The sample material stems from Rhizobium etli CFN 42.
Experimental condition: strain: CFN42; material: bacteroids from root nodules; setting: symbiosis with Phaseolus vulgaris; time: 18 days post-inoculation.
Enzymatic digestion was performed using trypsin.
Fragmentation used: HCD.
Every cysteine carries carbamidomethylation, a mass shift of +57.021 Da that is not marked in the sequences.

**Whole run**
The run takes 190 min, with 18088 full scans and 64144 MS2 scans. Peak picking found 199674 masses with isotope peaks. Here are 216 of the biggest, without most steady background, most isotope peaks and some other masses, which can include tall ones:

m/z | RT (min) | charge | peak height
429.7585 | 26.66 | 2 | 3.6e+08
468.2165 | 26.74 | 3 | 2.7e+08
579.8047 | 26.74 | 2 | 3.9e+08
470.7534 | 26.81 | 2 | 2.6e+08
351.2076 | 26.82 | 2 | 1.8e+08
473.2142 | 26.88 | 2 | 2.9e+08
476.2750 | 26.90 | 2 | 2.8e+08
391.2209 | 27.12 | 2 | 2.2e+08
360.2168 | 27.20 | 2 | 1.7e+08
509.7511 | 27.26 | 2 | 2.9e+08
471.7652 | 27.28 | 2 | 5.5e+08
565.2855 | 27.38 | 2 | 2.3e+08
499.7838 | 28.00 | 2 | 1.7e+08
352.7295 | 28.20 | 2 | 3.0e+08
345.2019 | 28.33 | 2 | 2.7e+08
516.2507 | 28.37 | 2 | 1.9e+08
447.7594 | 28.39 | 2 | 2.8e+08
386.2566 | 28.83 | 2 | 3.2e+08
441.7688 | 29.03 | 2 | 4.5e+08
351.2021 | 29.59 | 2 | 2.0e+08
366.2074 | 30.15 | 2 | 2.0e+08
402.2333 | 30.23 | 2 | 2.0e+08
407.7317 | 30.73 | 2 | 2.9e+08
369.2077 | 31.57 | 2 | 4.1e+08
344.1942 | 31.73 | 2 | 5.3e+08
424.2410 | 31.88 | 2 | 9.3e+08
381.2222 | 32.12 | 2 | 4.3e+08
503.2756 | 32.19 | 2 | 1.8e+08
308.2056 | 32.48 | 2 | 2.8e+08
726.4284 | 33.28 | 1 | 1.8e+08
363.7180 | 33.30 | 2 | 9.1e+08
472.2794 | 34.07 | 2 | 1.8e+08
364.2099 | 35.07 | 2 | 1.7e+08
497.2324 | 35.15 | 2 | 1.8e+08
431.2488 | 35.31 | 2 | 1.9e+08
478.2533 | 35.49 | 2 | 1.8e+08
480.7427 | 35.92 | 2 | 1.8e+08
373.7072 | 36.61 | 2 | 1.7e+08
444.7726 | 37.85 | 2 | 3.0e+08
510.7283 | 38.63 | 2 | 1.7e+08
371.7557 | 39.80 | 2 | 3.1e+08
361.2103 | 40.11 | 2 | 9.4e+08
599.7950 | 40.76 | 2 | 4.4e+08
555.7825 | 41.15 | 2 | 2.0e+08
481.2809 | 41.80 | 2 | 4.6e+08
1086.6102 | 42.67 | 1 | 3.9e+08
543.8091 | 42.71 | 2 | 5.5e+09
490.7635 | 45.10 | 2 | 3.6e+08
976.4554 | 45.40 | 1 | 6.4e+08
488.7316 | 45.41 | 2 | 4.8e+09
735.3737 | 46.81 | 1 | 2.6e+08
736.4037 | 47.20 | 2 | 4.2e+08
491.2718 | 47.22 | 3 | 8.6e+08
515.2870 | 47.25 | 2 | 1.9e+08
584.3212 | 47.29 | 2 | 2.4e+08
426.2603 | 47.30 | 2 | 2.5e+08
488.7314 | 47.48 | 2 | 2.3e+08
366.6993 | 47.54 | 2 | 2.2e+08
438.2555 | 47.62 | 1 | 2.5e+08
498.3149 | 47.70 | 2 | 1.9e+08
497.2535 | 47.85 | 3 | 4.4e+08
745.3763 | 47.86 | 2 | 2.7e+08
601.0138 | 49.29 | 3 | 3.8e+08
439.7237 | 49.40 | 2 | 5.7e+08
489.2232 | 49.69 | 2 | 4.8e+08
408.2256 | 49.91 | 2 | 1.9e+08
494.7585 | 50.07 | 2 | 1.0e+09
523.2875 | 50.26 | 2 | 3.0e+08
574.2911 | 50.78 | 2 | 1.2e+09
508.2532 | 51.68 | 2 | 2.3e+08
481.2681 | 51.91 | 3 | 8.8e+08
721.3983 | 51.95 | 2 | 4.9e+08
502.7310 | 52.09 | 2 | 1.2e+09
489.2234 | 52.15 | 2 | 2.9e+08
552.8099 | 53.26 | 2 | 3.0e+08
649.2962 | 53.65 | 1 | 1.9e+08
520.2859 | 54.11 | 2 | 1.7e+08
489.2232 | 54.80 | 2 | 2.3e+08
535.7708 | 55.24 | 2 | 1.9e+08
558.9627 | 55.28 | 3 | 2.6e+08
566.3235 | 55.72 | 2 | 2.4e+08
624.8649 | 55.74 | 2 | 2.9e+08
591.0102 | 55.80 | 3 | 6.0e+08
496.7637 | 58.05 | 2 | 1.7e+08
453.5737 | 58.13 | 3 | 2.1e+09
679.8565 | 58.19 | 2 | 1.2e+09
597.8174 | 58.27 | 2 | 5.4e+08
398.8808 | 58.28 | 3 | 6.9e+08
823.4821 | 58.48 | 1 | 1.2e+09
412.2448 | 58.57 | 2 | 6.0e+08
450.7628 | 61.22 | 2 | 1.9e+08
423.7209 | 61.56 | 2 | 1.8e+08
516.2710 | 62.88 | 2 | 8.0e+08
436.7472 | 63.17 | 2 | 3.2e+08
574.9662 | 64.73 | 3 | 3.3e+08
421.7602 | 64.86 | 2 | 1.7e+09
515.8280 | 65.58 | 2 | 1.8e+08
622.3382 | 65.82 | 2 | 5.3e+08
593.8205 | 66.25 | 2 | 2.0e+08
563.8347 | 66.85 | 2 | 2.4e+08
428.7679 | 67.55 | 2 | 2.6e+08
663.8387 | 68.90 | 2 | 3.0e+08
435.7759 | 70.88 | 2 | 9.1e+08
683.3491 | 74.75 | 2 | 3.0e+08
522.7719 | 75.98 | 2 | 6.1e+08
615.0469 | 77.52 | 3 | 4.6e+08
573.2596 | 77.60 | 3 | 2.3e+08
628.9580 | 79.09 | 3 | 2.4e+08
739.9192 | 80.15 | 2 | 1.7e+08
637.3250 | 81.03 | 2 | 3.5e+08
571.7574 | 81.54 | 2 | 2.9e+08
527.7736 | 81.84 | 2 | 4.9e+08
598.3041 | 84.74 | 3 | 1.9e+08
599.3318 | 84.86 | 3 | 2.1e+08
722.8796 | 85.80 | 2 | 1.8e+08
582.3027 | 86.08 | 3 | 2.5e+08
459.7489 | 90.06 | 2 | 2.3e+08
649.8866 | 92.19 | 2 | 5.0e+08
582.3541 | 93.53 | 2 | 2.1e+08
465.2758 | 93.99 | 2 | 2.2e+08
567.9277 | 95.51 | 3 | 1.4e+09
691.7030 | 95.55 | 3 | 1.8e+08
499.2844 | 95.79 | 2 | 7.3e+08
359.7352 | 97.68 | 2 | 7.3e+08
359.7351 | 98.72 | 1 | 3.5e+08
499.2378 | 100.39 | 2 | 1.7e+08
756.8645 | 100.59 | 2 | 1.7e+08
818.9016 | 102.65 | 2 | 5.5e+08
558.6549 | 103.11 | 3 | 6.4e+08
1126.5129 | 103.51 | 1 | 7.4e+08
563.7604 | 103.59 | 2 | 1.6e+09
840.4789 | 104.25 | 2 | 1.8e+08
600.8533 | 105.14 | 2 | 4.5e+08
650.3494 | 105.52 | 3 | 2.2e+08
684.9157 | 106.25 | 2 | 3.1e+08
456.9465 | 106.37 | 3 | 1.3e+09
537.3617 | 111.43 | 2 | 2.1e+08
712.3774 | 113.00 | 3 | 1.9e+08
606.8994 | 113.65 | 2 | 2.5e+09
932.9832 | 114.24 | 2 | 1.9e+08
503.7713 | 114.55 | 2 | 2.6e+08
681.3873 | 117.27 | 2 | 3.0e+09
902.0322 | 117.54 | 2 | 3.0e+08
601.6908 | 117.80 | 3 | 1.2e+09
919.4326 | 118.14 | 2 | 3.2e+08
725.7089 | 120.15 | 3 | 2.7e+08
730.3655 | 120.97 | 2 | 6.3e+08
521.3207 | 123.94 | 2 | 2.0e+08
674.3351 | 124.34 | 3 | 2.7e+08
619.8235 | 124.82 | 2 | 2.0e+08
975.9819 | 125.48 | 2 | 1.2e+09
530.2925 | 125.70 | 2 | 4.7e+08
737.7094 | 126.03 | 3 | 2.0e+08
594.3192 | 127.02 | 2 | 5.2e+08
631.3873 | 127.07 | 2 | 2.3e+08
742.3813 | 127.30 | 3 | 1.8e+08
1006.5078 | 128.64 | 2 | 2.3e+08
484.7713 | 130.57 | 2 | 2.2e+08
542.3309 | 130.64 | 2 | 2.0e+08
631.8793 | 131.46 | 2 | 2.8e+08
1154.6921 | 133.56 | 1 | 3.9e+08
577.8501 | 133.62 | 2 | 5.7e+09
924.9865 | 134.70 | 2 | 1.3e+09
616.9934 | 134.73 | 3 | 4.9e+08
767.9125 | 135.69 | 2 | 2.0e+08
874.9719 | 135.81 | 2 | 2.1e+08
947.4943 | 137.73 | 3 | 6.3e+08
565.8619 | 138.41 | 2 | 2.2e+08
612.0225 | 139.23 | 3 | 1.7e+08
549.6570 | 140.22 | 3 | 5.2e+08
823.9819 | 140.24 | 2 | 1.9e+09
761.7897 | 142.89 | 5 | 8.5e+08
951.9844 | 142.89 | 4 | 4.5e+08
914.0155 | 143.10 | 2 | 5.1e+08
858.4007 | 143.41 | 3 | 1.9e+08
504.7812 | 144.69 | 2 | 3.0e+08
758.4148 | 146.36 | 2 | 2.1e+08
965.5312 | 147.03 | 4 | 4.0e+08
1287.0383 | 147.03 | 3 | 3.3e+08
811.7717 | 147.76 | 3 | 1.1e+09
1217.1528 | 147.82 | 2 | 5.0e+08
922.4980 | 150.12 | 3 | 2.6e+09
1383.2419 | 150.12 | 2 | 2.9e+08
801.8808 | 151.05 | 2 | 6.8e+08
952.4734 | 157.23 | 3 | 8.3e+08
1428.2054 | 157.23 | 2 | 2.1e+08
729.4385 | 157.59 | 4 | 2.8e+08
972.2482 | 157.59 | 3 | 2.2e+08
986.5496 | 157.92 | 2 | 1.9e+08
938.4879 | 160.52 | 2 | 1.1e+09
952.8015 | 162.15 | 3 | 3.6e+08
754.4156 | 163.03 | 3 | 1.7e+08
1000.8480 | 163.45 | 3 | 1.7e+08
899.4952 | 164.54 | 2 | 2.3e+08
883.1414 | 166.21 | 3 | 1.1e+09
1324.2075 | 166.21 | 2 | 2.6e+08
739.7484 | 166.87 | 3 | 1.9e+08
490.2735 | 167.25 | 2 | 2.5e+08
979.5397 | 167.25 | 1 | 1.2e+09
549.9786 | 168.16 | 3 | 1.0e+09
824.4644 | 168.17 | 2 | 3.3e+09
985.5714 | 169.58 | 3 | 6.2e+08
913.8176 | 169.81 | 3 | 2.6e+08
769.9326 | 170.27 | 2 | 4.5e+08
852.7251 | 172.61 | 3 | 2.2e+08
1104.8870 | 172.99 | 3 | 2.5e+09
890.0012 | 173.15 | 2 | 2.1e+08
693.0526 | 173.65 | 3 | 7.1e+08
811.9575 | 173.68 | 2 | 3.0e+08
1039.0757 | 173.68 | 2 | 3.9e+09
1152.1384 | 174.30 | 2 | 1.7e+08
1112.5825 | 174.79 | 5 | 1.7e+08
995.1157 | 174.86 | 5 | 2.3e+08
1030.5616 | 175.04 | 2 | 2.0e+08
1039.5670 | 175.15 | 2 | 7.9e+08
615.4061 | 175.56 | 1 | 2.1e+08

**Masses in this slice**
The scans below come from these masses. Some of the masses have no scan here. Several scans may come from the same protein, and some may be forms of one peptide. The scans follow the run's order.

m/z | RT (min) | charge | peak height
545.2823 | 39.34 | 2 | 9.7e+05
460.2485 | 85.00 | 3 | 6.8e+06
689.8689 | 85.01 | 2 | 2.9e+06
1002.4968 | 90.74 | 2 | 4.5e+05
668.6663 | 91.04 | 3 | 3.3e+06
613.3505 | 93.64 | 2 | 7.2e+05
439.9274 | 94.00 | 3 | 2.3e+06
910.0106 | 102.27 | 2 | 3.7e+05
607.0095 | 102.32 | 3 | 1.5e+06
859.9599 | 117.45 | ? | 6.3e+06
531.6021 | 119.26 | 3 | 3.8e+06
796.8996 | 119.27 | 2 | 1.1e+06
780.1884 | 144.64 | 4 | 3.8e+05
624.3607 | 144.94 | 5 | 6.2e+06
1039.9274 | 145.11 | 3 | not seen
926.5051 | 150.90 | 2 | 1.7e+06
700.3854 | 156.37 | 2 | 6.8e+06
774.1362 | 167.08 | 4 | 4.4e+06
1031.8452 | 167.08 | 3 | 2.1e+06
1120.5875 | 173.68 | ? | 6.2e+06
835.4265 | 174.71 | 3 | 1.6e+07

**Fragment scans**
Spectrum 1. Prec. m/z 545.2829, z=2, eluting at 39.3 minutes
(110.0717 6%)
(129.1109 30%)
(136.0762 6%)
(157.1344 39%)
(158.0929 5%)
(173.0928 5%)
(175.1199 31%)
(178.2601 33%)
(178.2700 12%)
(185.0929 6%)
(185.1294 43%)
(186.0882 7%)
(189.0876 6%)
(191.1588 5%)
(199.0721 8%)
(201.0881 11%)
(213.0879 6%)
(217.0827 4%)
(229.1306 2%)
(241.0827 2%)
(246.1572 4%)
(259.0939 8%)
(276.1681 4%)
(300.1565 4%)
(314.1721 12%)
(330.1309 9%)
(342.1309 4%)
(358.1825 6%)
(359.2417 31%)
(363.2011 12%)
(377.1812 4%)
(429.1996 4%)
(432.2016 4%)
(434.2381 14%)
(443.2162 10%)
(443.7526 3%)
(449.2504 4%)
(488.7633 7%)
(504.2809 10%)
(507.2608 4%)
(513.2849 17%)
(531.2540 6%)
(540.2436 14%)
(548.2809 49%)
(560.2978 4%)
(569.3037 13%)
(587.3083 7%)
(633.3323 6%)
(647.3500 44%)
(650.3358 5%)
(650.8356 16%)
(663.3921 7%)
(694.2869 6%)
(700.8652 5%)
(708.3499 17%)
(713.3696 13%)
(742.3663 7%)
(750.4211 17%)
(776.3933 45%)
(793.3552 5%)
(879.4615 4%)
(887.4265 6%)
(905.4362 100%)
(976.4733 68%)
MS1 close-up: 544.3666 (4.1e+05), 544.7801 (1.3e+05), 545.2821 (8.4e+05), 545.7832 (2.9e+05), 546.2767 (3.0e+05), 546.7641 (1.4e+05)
Peak labels: a2 = 157.1344; y1-NH3 = 158.0929; internal AE-CO = 173.0928; y1 = 175.1199; b2 = 185.1294; internal NA = 186.0882; internal ST = 189.0876; internal AE = 201.0881; internal EE-H2O = 241.0827; internal EE = 259.0939; y2 = 276.1681; b3 = 314.1721; internal AEE = 330.1309; y3 = 363.2011; internal AEEV = 429.1996; y4 = 434.2381; b4 = 443.2162; y5-NH3 = 531.2540; y5 = 548.2809; y6 = 647.3500; y7 = 776.3933; y8-H2O = 887.4265; y8 = 905.4362; y9 = 976.4733
Best hit: IAEEVNASTR
Conf.: 99%
From: Serine hydrolase family protein (NXC12_CH02322, A0AAN1BG57)

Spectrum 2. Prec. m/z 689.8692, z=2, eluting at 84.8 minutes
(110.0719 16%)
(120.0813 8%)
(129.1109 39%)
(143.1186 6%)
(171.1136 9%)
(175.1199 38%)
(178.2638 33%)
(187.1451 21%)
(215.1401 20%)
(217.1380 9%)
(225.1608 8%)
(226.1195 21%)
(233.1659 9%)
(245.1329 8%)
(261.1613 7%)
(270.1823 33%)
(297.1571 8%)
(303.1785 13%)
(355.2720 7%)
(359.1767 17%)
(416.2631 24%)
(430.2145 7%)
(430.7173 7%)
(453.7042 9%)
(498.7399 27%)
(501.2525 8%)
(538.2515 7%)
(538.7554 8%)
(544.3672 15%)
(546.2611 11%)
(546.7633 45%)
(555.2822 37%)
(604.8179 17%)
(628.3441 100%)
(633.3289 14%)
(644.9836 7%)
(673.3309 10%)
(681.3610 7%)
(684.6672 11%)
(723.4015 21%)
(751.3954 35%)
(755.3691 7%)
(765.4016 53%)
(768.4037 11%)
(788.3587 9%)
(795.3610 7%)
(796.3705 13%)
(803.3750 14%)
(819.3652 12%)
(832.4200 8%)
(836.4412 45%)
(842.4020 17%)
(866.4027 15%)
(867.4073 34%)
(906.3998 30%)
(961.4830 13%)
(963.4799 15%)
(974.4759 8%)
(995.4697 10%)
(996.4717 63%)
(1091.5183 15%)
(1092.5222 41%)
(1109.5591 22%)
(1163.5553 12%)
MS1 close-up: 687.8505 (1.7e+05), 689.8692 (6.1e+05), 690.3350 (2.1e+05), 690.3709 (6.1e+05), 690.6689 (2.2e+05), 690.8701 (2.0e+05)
Peak labels: immonium H = 110.0719; a2 = 143.1186; b2 = 171.1136; y1 = 175.1199; b3 = 270.1823; y3 = 303.1785; y4 = 416.2631; internal GVLC = 430.2145; y9++ = 498.7399; y10-NH3++ = 546.7633; y10++ = 555.2822; y11++ = 604.8179; y6 = 628.3441; y12++ = 633.3289; precursor-NH3++ = 681.3610; a7 = 723.4015; b7 = 751.3954; y7 = 765.4016; y8 = 836.4412; b9 = 963.4799; y9 = 996.4717; y10-NH3 = 1092.5222; y10 = 1109.5591
Best hit: LGVLCAHPDLAGR
Conf.: 99%
From: 2-oxo-4-hydroxy-4-carboxy-5-ureidoimidazoline decarboxylase (RHE_CH03141, Q2K5H9)

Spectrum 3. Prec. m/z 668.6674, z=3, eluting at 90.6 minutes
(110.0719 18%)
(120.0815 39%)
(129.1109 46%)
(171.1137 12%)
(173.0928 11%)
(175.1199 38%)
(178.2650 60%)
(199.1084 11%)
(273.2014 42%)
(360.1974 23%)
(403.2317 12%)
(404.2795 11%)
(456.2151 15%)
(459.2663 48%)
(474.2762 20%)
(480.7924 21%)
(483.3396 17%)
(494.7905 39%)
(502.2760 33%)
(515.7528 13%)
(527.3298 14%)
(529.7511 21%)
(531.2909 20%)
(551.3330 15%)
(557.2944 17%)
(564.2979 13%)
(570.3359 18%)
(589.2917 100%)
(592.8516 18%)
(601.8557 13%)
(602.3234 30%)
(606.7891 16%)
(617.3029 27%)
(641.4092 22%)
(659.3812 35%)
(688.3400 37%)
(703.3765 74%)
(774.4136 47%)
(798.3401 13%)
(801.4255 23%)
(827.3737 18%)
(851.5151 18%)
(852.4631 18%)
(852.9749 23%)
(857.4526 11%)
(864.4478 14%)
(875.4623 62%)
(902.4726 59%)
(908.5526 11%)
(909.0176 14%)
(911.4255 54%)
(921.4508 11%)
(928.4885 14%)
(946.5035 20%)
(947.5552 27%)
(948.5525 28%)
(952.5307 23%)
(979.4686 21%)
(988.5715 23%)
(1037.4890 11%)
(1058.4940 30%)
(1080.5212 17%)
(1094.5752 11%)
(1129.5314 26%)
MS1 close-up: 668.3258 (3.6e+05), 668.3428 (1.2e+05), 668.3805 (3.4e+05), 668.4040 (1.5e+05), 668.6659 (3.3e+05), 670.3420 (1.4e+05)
Peak labels: immonium F = 120.0815; b2 = 171.1137; y1 = 175.1199; y3 = 403.2317; b8++ = 456.2151; b9++ = 529.7511; y4 = 531.2909; y5 = 602.3234; b11-H2O++ = 606.7891; y6 = 703.3765; y7 = 774.4136; y8-H2O = 857.4526; y8 = 875.4623; b8 = 911.4255; y9-H2O = 928.4885; y9 = 946.5035; b9 = 1058.4940; b10 = 1129.5314
Best hit: IGNRPDEEFATATAQVER
Conf.: 99%
From: 2-oxo-4-hydroxy-4-carboxy-5-ureidoimidazoline decarboxylase (RHE_CH03141, Q2K5H9)

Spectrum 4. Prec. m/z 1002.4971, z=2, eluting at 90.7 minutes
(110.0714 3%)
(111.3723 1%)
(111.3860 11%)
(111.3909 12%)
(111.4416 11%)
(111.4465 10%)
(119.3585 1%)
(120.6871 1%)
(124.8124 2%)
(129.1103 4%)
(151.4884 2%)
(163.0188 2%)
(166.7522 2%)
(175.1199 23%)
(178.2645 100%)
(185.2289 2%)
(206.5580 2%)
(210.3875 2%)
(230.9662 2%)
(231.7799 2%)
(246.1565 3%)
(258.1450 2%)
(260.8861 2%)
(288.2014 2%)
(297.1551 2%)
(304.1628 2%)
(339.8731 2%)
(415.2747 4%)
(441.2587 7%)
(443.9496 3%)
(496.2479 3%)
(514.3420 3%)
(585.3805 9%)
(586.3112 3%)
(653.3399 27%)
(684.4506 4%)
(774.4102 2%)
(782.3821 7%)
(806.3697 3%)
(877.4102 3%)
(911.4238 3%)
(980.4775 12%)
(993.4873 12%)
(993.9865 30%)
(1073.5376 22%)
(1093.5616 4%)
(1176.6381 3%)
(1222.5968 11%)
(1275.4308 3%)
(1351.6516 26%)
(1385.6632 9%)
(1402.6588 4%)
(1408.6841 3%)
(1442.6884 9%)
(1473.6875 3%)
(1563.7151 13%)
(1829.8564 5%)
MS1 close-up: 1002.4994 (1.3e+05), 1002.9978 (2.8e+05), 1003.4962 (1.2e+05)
Same neutral mass as scan 3, at another charge and at about the same time. Recurring here: scan 3's b8, y1 and y7.
Peak labels: y1 = 175.1199; y2 = 304.1628; b4 = 441.2587; b6 = 653.3399; y7 = 774.4102; b7 = 782.3821; b8 = 911.4238; precursor-H2O++ = 993.4873; precursor-NH3++ = 993.9865; y10 = 1093.5616; y11 = 1222.5968; y12 = 1351.6516; b13 = 1402.6588; b14 = 1473.6875; y14 = 1563.7151; b17 = 1829.8564
Best hit: IGNRPDEEFATATAQVER
Conf.: 99%
From: 2-oxo-4-hydroxy-4-carboxy-5-ureidoimidazoline decarboxylase (RHE_CH03141, Q2K5H9)

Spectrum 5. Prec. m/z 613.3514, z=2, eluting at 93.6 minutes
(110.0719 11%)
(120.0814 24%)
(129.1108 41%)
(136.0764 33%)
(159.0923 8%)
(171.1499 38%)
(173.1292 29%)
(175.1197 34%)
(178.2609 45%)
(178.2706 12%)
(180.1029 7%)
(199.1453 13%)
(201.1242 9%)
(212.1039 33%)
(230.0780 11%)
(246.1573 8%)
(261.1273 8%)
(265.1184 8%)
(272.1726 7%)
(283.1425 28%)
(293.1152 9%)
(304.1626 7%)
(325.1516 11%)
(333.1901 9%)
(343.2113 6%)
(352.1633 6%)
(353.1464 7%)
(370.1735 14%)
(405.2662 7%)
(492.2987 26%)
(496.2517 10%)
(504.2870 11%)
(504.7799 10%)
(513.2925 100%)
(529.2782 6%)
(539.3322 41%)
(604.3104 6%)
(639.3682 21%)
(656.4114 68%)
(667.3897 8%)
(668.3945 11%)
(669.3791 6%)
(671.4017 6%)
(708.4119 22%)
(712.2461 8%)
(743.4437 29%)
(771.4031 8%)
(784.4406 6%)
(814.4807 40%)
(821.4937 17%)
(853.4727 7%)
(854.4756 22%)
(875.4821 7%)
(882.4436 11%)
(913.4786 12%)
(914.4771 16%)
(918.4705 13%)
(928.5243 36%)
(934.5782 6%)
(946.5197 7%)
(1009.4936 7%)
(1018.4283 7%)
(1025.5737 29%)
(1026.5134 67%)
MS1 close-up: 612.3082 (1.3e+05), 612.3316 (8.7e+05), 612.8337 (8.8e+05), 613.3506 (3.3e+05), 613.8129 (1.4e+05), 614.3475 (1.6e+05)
Peak labels: a2 = 173.1292; y1 = 175.1197; b2 = 201.1242; internal PNA = 283.1425; y3 = 333.1901; internal PNAS = 370.1735; y10-H2O++ = 504.2870; y10-NH3++ = 504.7799; y10++ = 513.2925; y6 = 656.4114; y7 = 743.4437; y8 = 814.4807; y9 = 928.5243; y10 = 1025.5737
Best hit: SIPNASPLIGTR
Conf.: 99%
From: Probable cation transporter protein (RHE_CH03408, Q2K4S1)
Another precursor seems to contribute: VVGDWQPVAPR [z=2] - b2 = 199.1453; y2 = 272.1726; y3 = 343.2113; y5 = 539.3322; y6 = 667.3897; y7 = 853.4727

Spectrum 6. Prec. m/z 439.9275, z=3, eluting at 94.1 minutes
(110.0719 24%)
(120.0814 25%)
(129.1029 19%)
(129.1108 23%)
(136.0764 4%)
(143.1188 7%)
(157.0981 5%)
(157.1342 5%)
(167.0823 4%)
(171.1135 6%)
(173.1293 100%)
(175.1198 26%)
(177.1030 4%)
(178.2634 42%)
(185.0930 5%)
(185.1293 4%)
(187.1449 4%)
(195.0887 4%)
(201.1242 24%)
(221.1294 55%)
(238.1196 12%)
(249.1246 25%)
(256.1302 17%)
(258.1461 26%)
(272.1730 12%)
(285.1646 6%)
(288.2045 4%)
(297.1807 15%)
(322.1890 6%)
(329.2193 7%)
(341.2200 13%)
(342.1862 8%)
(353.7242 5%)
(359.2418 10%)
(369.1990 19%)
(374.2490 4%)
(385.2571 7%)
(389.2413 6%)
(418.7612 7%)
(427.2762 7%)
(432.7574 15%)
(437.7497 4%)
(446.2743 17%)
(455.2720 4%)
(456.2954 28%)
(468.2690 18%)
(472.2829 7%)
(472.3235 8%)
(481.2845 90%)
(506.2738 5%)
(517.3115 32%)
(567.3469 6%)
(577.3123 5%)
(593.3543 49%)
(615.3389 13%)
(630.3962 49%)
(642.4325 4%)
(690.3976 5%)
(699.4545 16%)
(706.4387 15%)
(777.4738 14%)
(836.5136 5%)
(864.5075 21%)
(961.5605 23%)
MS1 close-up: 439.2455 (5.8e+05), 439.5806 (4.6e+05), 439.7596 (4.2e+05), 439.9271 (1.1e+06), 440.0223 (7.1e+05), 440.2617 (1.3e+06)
Peak labels: immonium H = 110.0719; internal GV-CO = 129.1029; internal LG-CO = 143.1188; internal GV = 157.0981; internal AI-CO = 157.1342; internal PS-H2O = 167.0823; internal LG = 171.1135; a2 = 173.1293; y1 = 175.1198; internal PS = 185.0930; internal AI = 185.1293; b2 = 201.1242; internal PSA-H2O = 238.1196; internal PSA = 256.1302; b3 = 258.1461; y2 = 272.1730; y5++ = 297.1807; internal AIH = 322.1890; y6++ = 353.7242; y3 = 385.2571; y7++ = 389.2413; y8++ = 432.7574; y4 = 456.2954; y9-H2O++ = 472.2829; y9++ = 481.2845; internal PSAIH = 506.2738; internal PSAIHA = 577.3123; y5 = 593.3543; y6 = 706.4387; y7 = 777.4738; y8 = 864.5075; y9 = 961.5605
Best hit: SLGVPSAIHAIPR
Conf.: 99%
From: Serine hydrolase family protein (NXC12_CH02322, A0AAN1BG57)

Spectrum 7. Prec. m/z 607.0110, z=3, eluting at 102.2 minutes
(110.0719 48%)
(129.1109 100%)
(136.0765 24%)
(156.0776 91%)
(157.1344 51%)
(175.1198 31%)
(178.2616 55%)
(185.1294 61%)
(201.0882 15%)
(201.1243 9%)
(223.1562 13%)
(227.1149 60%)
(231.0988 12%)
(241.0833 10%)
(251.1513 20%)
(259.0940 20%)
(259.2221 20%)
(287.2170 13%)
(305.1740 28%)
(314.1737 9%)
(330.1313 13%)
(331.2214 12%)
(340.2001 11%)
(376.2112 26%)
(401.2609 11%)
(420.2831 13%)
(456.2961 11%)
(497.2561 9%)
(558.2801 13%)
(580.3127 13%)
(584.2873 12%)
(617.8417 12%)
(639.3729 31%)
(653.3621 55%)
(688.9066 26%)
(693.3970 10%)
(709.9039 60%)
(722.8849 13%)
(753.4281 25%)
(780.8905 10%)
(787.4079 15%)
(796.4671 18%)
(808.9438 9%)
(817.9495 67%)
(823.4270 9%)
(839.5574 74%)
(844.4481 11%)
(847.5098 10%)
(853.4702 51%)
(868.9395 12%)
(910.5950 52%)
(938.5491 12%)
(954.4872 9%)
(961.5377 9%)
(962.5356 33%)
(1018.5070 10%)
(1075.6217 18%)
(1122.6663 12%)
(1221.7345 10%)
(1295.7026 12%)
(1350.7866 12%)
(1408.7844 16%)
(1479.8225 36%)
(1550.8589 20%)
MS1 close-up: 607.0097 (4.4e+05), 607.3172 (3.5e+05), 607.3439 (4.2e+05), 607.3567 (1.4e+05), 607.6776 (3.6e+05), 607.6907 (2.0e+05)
Peak labels: immonium H = 110.0719; y1 = 156.0776; a2 = 157.1344; b2 = 185.1294; y2 = 227.1149; b3 = 314.1737; internal AEE = 330.1313; y3 = 340.2001; y12++ = 639.3729; y13++ = 688.9066; y14++ = 753.4281; y15-H2O++ = 808.9438; y15++ = 817.9495; y16++ = 853.4702; y10-NH3 = 1075.6217; b14 = 1479.8225
Best hit: IAEEVNASTRPVVLIAH
Conf.: 99%
From: Serine hydrolase family protein (NXC12_CH02322, A0AAN1BG57)

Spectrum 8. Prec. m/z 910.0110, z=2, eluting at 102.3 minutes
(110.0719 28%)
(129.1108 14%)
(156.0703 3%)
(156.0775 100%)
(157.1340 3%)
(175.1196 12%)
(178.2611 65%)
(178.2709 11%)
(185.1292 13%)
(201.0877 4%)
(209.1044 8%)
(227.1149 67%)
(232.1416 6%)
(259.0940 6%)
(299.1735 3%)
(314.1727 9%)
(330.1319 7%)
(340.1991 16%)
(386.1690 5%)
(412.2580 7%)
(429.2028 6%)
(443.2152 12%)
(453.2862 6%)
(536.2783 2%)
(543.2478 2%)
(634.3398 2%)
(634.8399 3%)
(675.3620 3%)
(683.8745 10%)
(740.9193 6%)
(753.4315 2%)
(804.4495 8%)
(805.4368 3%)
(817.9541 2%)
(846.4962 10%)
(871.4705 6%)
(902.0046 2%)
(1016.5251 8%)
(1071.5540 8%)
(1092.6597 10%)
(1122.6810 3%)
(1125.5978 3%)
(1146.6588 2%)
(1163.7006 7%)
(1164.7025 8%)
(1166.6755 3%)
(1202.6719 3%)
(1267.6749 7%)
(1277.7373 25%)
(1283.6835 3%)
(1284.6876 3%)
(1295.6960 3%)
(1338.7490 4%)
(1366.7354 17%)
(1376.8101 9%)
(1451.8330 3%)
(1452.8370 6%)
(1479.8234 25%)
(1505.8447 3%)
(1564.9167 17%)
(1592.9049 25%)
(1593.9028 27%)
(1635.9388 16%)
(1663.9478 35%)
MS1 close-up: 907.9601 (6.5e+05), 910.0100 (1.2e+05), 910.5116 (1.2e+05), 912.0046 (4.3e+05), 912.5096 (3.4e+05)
Same neutral mass as scan 7, at another charge and at about the same time. The peaks in common include scan 7's b2, b3, b14, y1, y2, y3, y14++ and y15++.
Peak labels: immonium H = 110.0719; y1 = 156.0775; a2 = 157.1340; b2 = 185.1292; internal AE = 201.0877; y2-H2O = 209.1044; y2 = 227.1149; internal EE = 259.0940; b3 = 314.1727; internal AEE = 330.1319; y3 = 340.1991; internal AEEV = 429.2028; b4 = 443.2152; y4 = 453.2862; b10++ = 536.2783; b12++ = 634.3398; b12++ isotope = 634.8399; b13-NH3++ = 675.3620; b13++ = 683.8745; y14++ = 753.4315; y15++ = 817.9541; b10 = 1071.5540; y10 = 1092.6597; y11-NH3 = 1146.6588; y11 = 1163.7006; y11 isotope = 1164.7025; b12 = 1267.6749; y12 = 1277.7373; a13 = 1338.7490; b13 = 1366.7354; y13 = 1376.8101; a14 = 1451.8330; b14 = 1479.8234; y14 = 1505.8447; a15 = 1564.9167; b15 = 1592.9049; b15 isotope = 1593.9028; b16 = 1663.9478
Best hit: IAEEVNASTRPVVLIAH
Conf.: 99%
From: Serine hydrolase family protein (NXC12_CH02322, A0AAN1BG57)

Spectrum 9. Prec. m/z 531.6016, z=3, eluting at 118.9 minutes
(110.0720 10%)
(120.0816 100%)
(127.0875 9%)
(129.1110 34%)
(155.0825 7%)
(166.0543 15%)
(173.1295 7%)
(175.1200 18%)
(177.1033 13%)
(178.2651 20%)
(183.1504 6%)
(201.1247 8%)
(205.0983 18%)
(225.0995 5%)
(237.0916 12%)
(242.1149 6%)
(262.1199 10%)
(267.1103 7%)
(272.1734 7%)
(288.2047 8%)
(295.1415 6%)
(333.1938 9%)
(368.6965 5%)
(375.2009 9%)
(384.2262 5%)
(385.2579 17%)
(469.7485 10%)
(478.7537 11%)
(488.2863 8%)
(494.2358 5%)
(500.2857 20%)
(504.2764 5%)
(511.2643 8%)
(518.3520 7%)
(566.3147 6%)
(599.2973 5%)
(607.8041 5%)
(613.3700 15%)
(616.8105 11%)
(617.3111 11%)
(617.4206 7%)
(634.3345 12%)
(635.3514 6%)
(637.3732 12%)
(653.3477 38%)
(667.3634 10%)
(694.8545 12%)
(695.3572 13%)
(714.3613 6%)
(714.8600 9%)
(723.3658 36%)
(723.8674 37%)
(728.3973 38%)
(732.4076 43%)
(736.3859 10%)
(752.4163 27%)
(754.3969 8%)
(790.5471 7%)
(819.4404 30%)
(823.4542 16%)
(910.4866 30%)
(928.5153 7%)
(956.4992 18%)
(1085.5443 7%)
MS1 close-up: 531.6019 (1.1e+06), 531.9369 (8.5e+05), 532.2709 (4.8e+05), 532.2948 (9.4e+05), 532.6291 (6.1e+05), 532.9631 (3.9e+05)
Peak labels: immonium H = 110.0720; immonium F = 120.0816; y1 = 175.1200; a2 = 177.1033; b2 = 205.0983; internal HS = 225.0995; b3 = 262.1199; internal EH = 267.1103; y3 = 375.2009; y8-H2O++ = 469.7485; y8++ = 478.7537; y4 = 488.2863; y10-H2O++ = 607.8041; y10++ = 616.8105; y10++ isotope = 617.3111; y5 = 635.3514; y12++ = 694.8545; y12++ isotope = 695.3572; y13-H2O++ = 714.3613; y13-NH3++ = 714.8600; y13++ = 723.3658; y13++ isotope = 723.8674; y6 = 732.4076; y7 = 819.4404; y8 = 956.4992; y9 = 1085.5443
Best hit: FGGVFEHSPFIAER
Conf.: 99%
From: 2-oxo-4-hydroxy-4-carboxy-5-ureidoimidazoline decarboxylase (RHE_CH03141, Q2K5H9)

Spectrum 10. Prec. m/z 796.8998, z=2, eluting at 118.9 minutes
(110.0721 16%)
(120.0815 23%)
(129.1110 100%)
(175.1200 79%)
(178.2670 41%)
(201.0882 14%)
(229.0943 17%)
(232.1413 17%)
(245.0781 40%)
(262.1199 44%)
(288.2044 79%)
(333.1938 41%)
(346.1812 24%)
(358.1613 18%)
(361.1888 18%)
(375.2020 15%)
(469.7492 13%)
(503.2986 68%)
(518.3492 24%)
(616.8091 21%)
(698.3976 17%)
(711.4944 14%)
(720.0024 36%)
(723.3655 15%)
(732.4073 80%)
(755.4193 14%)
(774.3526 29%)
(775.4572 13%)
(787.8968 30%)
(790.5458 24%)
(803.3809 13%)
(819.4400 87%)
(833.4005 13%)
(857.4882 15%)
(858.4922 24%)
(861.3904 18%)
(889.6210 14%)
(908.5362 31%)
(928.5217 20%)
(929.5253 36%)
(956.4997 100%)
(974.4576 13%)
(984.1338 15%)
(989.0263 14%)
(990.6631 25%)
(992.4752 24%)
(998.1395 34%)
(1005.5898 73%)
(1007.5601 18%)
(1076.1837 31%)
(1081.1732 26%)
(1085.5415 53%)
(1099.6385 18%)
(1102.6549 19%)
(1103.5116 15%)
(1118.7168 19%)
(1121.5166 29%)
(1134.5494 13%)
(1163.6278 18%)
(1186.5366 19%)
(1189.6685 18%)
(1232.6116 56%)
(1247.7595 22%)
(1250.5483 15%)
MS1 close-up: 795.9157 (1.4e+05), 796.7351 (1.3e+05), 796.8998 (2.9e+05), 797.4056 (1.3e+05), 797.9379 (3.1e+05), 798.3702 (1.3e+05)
Same neutral mass as scan 9, at another charge and at about the same time. Recurring here: that scan's y1, y3, y6, y7, y8, y9, y10++ and y13++.
Peak labels: immonium H = 110.0721; immonium F = 120.0815; y1 = 175.1200; b3 = 262.1199; a4 = 333.1938; b4 = 361.1888; y3 = 375.2020; y8-H2O++ = 469.7492; y10++ = 616.8091; y13++ = 723.3655; y6 = 732.4073; precursor-H2O++ = 787.8968; y7 = 819.4400; a8 = 833.4005; b8 = 861.3904; y8 = 956.4997; y9 = 1085.5415; y10 = 1232.6116
Best hit: FGGVFEHSPFIAER
Conf.: 99%
From: 2-oxo-4-hydroxy-4-carboxy-5-ureidoimidazoline decarboxylase (RHE_CH03141, Q2K5H9)

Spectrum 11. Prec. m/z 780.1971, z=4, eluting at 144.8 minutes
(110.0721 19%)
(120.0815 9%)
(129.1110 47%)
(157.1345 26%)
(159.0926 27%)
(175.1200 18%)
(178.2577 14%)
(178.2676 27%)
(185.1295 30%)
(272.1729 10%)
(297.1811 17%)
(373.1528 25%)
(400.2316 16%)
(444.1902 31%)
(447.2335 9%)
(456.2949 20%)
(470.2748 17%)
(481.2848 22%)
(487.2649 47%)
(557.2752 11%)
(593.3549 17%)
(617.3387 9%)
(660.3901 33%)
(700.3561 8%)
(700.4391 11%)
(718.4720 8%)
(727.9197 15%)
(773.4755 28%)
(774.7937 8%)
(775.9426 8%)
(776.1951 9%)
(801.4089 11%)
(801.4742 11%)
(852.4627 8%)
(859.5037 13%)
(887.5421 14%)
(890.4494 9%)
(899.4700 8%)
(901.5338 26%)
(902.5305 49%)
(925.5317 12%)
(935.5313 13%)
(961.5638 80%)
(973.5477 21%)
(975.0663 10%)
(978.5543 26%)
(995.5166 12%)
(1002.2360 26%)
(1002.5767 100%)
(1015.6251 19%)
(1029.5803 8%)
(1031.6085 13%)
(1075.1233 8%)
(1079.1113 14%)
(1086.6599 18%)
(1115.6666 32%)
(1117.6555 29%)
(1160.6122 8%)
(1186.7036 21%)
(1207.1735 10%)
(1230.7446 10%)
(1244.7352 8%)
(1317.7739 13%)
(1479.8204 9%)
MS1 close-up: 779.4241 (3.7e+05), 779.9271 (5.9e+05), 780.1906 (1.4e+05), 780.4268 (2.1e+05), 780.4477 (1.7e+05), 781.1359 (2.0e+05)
Against scan 6, the neutral mass is about 1800.00 Da heavier. The peaks in common include scan 6's y1, y2, y4, y5, y5++, y9 and y9++.
Peak labels: immonium H = 110.0721; a2 = 157.1345; y1 = 175.1200; b2 = 185.1295; y2 = 272.1729; y5++ = 297.1811; y4 = 456.2949; y9++ = 481.2848; y5 = 593.3549; y14++ = 727.9197; precursor-NH3++++ = 775.9426; precursor-NH3++++ isotope = 776.1951; y25+++ = 859.5037; y27+++ = 935.5313; y9 = 961.5638; y28+++ = 978.5543; y29+++ = 1002.2360; b20++ = 1029.5803; b21++ = 1079.1113; y11 = 1117.6555; y12 = 1230.7446; y13 = 1317.7739; b14 = 1479.8204
Best hit: IAEEVNASTRPVVLIAHSLGVPSAIHAIPR
Conf.: 99%
From: Serine hydrolase family protein (NXC12_CH02322, A0AAN1BG57)

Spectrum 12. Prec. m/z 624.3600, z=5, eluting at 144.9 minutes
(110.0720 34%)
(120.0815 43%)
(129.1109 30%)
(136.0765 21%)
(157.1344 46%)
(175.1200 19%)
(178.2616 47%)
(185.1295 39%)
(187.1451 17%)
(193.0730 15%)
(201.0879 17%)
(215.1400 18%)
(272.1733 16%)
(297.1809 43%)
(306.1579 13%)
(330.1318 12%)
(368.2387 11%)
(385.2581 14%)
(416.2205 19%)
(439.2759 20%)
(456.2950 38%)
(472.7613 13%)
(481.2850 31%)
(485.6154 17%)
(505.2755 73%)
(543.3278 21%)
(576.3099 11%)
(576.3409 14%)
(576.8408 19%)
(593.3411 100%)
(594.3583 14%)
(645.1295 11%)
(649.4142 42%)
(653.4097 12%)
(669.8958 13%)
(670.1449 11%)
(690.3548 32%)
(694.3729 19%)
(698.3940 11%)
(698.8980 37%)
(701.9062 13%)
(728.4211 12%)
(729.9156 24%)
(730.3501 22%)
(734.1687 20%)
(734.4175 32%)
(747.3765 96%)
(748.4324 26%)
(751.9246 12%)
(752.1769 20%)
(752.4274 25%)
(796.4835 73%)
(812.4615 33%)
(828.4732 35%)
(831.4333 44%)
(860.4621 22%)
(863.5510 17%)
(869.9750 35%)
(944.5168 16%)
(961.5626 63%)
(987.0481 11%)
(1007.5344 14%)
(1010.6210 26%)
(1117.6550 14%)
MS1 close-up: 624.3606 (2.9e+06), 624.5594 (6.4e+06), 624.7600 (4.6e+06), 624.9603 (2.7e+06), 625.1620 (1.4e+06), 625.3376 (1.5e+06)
Same neutral mass as scan 11, in a different charge state and at about the same time. Shared peaks include scan 11's b2, y1, y2, y4, y5++, y9, y9++ and y11.
Peak labels: immonium H = 110.0720; a2 = 157.1344; y1 = 175.1200; b2 = 185.1295; y2 = 272.1733; y5++ = 297.1809; internal AEE = 330.1318; y3 = 385.2581; y4 = 456.2950; y9++ = 481.2850; y14+++ = 485.6154; b18++ = 944.5168; y9 = 961.5626; y11 = 1117.6550
Best hit: IAEEVNASTRPVVLIAHSLGVPSAIHAIPR
Conf.: 90%
From: Serine hydrolase family protein (NXC12_CH02322, A0AAN1BG57)

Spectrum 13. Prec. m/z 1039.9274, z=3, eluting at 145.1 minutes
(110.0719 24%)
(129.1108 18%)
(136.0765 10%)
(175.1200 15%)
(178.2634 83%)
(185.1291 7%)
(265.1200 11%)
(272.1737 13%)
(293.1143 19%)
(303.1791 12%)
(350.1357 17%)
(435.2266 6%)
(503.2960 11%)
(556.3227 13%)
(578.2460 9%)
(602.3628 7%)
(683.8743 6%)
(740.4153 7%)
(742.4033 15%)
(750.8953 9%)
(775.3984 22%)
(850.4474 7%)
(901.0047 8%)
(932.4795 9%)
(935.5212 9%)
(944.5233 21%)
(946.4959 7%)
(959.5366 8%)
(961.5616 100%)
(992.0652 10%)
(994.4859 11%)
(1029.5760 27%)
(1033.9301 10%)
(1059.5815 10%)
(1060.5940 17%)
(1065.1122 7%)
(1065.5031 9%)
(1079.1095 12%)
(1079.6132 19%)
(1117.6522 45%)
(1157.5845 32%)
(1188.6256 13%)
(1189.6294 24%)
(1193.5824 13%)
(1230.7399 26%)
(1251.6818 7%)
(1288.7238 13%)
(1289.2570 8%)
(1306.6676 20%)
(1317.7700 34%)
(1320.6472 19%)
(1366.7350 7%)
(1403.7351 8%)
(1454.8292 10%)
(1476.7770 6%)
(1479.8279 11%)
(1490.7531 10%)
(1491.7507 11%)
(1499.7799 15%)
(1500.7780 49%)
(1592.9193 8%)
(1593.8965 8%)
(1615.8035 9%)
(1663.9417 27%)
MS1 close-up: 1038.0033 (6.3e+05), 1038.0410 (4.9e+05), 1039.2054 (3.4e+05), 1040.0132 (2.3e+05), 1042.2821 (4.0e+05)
The same neutral mass as scan 11, in a different charge state and at about the same time. The peaks in common include that scan's b20++, b21++, y1, y2, y9, y11, y12 and y13.
Peak labels: immonium H = 110.0719; y1 = 175.1200; b2 = 185.1291; y2 = 272.1737; b13++ = 683.8743; b14++ = 740.4153; b17++ = 901.0047; b18-H2O++ = 935.5212; b18++ = 944.5233; y9 = 961.5616; b19-H2O++ = 992.0652; b20++ = 1029.5760; precursor-H2O+++ = 1033.9301; b21++ = 1079.1095; b21++ isotope = 1079.6132; y11 = 1117.6522; y12 = 1230.7399; y13 = 1317.7700; b13 = 1366.7350; y14 = 1454.8292; b14 = 1479.8279; b15 = 1592.9193; b16 = 1663.9417
Best hit: IAEEVNASTRPVVLIAHSLGVPSAIHAIPR
Conf.: 90%
From: Serine hydrolase family protein (NXC12_CH02322, A0AAN1BG57)
Another precursor seems to contribute: YEGLDPDVETQDIVTVAGR [z=2] - b2 = 293.1143; y3 = 303.1791; b3 = 350.1357; y5 = 503.2960; b5 = 578.2460; y6 = 602.3628; y10 = 1059.5815; y11 = 1188.6256; y14 = 1499.7799

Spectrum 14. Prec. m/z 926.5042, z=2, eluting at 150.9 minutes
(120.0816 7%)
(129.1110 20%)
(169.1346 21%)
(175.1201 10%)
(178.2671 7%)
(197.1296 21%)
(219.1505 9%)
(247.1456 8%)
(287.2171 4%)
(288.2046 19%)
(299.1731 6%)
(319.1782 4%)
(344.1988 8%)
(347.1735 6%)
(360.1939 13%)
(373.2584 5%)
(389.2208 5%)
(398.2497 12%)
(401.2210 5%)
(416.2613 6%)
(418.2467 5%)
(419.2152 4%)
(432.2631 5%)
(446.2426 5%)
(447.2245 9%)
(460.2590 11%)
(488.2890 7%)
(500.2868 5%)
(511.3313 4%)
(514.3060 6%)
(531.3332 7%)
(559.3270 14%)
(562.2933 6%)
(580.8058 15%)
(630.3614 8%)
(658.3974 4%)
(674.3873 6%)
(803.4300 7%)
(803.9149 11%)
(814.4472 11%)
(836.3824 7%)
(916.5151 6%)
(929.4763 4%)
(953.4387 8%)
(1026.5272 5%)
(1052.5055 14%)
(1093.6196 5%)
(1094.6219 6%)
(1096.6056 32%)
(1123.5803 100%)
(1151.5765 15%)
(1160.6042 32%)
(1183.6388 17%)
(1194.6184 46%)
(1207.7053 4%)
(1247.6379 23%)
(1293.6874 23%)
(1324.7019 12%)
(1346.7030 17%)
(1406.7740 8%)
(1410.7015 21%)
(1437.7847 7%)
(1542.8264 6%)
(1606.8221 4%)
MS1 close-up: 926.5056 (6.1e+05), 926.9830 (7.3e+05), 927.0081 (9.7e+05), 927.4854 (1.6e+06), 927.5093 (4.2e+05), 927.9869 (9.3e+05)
Peak labels: immonium F = 120.0816; y1 = 175.1201; y2 = 288.2046; b4 = 299.1731; internal AGAF = 347.1735; internal GAFL = 389.2208; a5 = 418.2467; b5 = 446.2426; y4 = 500.2868; a6 = 531.3332; b6 = 559.3270; y10++ = 562.2933; b7 = 658.3974; y7 = 814.4472; y8 = 929.4763; y9 = 1026.5272; y10 = 1123.5803; y11 = 1194.6184; y12 = 1293.6874; y13 = 1406.7740
Best hit: VAGAFLVAPPDVTNPDIR
Conf.: 99%
From: Serine hydrolase family protein (NXC12_CH02322, A0AAN1BG57)

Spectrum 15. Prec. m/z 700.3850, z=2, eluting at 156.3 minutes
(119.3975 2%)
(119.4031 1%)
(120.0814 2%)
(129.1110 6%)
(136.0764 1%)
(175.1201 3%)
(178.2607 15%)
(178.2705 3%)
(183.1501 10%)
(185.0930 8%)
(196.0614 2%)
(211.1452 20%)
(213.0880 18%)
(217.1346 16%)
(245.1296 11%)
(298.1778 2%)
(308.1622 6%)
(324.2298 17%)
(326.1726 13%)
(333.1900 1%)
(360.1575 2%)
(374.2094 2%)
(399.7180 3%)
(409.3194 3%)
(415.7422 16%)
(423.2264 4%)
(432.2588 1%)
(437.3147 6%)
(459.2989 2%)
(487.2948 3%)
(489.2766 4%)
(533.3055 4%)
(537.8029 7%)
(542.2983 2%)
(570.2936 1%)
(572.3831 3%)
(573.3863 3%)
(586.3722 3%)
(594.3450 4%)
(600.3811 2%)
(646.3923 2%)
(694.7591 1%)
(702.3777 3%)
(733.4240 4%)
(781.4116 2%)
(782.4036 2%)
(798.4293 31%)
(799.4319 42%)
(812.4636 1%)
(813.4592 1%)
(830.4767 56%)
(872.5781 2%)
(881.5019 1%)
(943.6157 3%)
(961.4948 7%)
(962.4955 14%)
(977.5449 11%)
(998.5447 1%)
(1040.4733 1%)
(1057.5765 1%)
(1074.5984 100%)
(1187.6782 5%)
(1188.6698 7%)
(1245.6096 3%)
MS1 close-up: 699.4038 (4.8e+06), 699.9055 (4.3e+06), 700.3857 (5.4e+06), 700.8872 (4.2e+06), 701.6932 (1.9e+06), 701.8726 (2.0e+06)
Peak labels: immonium F = 120.0814; y1 = 175.1201; internal PL-CO = 183.1501; a2 = 185.0930; internal PL = 211.1452; b2 = 213.0880; internal PF-CO = 217.1346; internal PF = 245.1296; a3 = 298.1778; b3-H2O = 308.1622; b3 = 326.1726; y3 = 333.1900; y8++ = 415.7422; b4 = 423.2264; y4 = 432.2588; y9++ = 489.2766; y5 = 533.3055; y10++ = 537.8029; a5 = 542.2983; b5 = 570.2936; y11++ = 594.3450; y6 = 646.3923; y7 = 733.4240; y8-H2O = 812.4636; y8 = 830.4767; y9 = 977.5449; y10-NH3 = 1057.5765; y10 = 1074.5984; y11 = 1187.6782
Best hit: DPLPFPSITVASR
Conf.: 99%
From: Serine hydrolase family protein (NXC12_CH02322, A0AAN1BG57)

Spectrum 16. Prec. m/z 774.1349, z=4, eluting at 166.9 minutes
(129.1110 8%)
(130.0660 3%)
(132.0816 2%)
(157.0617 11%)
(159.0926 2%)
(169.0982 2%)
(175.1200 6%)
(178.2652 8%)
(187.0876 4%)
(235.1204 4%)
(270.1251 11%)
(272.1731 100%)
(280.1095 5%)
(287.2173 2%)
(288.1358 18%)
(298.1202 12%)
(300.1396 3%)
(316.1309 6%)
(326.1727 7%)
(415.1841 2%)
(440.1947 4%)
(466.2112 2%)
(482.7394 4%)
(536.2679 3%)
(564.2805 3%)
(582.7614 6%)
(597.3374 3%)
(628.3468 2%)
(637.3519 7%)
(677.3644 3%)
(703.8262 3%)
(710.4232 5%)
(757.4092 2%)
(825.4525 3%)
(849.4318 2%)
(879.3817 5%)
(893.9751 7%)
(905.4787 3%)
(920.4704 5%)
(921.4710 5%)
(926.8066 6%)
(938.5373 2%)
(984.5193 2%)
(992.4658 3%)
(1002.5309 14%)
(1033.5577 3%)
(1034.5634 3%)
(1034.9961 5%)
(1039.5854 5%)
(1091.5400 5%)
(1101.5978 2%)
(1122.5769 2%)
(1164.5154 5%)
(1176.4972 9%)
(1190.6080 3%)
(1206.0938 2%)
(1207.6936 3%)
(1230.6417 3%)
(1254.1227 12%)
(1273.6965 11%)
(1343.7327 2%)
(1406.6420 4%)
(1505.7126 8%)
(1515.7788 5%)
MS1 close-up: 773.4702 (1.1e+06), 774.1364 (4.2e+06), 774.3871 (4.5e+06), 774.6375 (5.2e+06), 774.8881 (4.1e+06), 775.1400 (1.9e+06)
Peak labels: immonium W = 159.0926; internal PA = 169.0982; y1 = 175.1200; internal PH = 235.1204; y2 = 272.1731; a2 = 288.1358; b2-H2O = 298.1202; internal PAM = 300.1396; b2 = 316.1309; internal EVP = 326.1727; internal GDIE = 415.1841; b4-H2O = 466.2112; internal PAMVH = 536.2679; internal PHTID = 564.2805; y5 = 597.3374; y11-H2O++ = 628.3468; y11++ = 637.3519; internal PHTIDL = 677.3644; y6 = 710.4232; y7 = 825.4525; y16++ = 893.9751; y26+++ = 926.8066; y8 = 938.5373; y9 = 1039.5854; b11-H2O = 1176.4972; y22++ = 1190.6080; y11 = 1273.6965
Best hit: EWPAMVHGDNGLGDIEVPHTIDLPLDPR
Conf.: 90%
From: Inosine-uridine preferring nucleoside hydrolase protein (iunH2, Q2K7C4)

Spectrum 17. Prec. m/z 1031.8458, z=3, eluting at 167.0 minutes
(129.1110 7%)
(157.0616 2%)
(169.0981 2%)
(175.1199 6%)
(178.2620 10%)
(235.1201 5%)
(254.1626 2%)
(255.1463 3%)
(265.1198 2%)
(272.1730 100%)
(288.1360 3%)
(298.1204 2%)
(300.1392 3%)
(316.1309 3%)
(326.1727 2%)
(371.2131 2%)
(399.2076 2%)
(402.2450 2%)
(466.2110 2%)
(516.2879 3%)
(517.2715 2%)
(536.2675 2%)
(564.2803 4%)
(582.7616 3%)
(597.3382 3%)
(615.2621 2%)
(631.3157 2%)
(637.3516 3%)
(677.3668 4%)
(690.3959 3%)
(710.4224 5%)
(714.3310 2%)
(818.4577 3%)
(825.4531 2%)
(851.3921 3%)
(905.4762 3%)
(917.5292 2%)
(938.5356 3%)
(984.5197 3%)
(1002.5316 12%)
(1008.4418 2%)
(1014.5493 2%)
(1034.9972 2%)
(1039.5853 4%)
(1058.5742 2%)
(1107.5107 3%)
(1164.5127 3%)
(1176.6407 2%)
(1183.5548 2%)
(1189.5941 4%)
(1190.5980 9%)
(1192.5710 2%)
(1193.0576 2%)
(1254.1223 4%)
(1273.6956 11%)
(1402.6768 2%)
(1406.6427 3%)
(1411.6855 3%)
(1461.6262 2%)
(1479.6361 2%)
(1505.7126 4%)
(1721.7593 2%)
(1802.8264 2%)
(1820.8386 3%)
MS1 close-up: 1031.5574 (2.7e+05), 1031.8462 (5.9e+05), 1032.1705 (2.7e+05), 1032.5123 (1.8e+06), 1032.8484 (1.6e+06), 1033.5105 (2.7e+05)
The same neutral mass as scan 16, at another charge and at about the same time. Recurring here: that scan's y5, y6, y7, y8, y9, y11, y11++ and y22++.
Peak labels: internal PA = 169.0981; y1 = 175.1199; internal PH = 235.1201; y2-H2O = 254.1626; y2-NH3 = 255.1463; y2 = 272.1730; a2 = 288.1360; b2-H2O = 298.1204; internal PAM = 300.1392; b2 = 316.1309; internal EVP = 326.1727; internal PAMV = 399.2076; b4-H2O = 466.2110; internal PAMVH = 536.2675; internal PHTID = 564.2803; y5 = 597.3382; b5 = 615.2621; y11++ = 637.3516; internal PHTIDL = 677.3668; y6 = 710.4224; b6 = 714.3310; y7 = 825.4531; b7 = 851.3921; y8 = 938.5356; y9 = 1039.5853; y10 = 1176.6407; b22-H2O++ = 1183.5548; y22++ = 1190.5980; y11 = 1273.6956; b26-H2O++ = 1402.6768; b26++ = 1411.6855; b14-H2O = 1461.6262; b14 = 1479.6361; b16 = 1721.7593; b17-H2O = 1802.8264; b17 = 1820.8386
Best hit: EWPAMVHGDNGLGDIEVPHTIDLPLDPR
Conf.: 99%
From: Inosine-uridine preferring nucleoside hydrolase protein (iunH2, Q2K7C4)

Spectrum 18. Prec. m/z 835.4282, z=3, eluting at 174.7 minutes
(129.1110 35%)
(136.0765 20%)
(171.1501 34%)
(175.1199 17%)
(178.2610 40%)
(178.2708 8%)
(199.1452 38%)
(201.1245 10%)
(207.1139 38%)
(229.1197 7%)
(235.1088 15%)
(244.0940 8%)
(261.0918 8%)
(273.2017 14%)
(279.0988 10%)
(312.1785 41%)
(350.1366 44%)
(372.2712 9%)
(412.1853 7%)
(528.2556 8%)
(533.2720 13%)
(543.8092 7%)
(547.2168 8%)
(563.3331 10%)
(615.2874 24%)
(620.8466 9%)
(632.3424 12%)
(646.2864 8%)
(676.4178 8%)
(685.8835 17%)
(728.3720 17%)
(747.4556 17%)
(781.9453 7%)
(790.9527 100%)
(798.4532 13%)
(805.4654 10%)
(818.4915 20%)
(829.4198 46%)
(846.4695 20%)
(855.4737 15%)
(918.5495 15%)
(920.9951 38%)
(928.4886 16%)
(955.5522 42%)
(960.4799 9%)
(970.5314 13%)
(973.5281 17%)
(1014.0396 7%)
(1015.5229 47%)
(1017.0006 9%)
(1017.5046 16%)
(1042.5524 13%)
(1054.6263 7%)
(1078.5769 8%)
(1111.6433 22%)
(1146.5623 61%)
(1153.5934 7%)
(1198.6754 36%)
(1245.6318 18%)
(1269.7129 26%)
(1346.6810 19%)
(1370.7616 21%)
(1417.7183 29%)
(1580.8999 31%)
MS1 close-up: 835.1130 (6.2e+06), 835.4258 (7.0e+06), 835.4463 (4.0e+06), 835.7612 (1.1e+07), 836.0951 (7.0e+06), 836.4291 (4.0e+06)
Peak labels: immonium Y = 136.0765; y1 = 175.1199; a2 = 207.1139; b2 = 235.1088; internal DAG = 244.0940; internal ME = 261.0918; internal YD = 279.0988; b3 = 350.1366; b6-H2O = 547.2168; y5 = 563.3331; b7-H2O = 646.2864; y6 = 676.4178; y14++ = 685.8835; y7 = 747.4556; y16-H2O++ = 781.9453; y16++ = 790.9527; y8 = 818.4915; precursor-H2O+++ = 829.4198; y17-H2O++ = 846.4695; y17++ = 855.4737; y18++ = 920.9951; y9 = 955.5522; y19++ = 970.5314; y20++ = 1014.0396; y21++ = 1042.5524; y10 = 1054.6263; y11 = 1111.6433; y12 = 1198.6754; y13 = 1269.7129; y14 = 1370.7616; y16 = 1580.8999
Best hit: AYDAGSVMEPLTASGVHAALAAVFR
Conf.: 99%
From: 2-oxo-4-hydroxy-4-carboxy-5-ureidoimidazoline decarboxylase (RHE_CH03141, Q2K5H9)

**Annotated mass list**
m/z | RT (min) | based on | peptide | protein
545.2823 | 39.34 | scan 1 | IAEEVNASTR | Serine hydrolase family protein (A0AAN1BG57)
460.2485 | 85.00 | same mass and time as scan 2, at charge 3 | LGVLCAHPDLAGR | 2-oxo-4-hydroxy-4-carboxy-5-ureidoimidazoline decarboxylase (Q2K5H9)
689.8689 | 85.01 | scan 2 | LGVLCAHPDLAGR | 2-oxo-4-hydroxy-4-carboxy-5-ureidoimidazoline decarboxylase (Q2K5H9)
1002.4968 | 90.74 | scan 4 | IGNRPDEEFATATAQVER | 2-oxo-4-hydroxy-4-carboxy-5-ureidoimidazoline decarboxylase (Q2K5H9)
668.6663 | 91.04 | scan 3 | IGNRPDEEFATATAQVER | 2-oxo-4-hydroxy-4-carboxy-5-ureidoimidazoline decarboxylase (Q2K5H9)
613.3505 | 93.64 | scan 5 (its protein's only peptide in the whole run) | SIPNASPLIGTR | Probable cation transporter protein (Q2K4S1) (rests on one peptide)
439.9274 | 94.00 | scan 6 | SLGVPSAIHAIPR | Serine hydrolase family protein (A0AAN1BG57)
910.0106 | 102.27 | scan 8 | IAEEVNASTRPVVLIAH | Serine hydrolase family protein (A0AAN1BG57)
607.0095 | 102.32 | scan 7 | IAEEVNASTRPVVLIAH | Serine hydrolase family protein (A0AAN1BG57)
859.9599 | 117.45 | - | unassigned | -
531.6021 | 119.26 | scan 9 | FGGVFEHSPFIAER | 2-oxo-4-hydroxy-4-carboxy-5-ureidoimidazoline decarboxylase (Q2K5H9)
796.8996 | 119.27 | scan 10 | FGGVFEHSPFIAER | 2-oxo-4-hydroxy-4-carboxy-5-ureidoimidazoline decarboxylase (Q2K5H9)
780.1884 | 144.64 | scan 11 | IAEEVNASTRPVVLIAHSLGVPSAIHAIPR | Serine hydrolase family protein (A0AAN1BG57)
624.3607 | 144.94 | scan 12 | IAEEVNASTRPVVLIAHSLGVPSAIHAIPR | Serine hydrolase family protein (A0AAN1BG57)
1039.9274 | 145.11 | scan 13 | IAEEVNASTRPVVLIAHSLGVPSAIHAIPR | Serine hydrolase family protein (A0AAN1BG57)
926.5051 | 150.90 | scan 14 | VAGAFLVAPPDVTNPDIR | Serine hydrolase family protein (A0AAN1BG57)
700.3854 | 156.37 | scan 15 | DPLPFPSITVASR | Serine hydrolase family protein (A0AAN1BG57)
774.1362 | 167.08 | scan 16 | EWPAMVHGDNGLGDIEVPHTIDLPLDPR | iunH2
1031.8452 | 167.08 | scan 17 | EWPAMVHGDNGLGDIEVPHTIDLPLDPR | iunH2
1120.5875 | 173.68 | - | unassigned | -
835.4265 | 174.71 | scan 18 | AYDAGSVMEPLTASGVHAALAAVFR | 2-oxo-4-hydroxy-4-carboxy-5-ureidoimidazoline decarboxylase (Q2K5H9)

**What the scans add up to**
- Scans 1, 6, 7, 8, 11, 12, 13, 14 and 15: 6 peptides of Serine hydrolase family protein (NXC12_CH02322, A0AAN1BG57). These scans cover residues 53-82, 87-104 and 117-129 of its 185 residues.
- Scans 2, 3, 4, 9, 10 and 18: 4 peptides of 2-oxo-4-hydroxy-4-carboxy-5-ureidoimidazoline decarboxylase (RHE_CH03141, Q2K5H9). These scans cover residues 11-49, 57-69 and 135-152 of its 166 residues.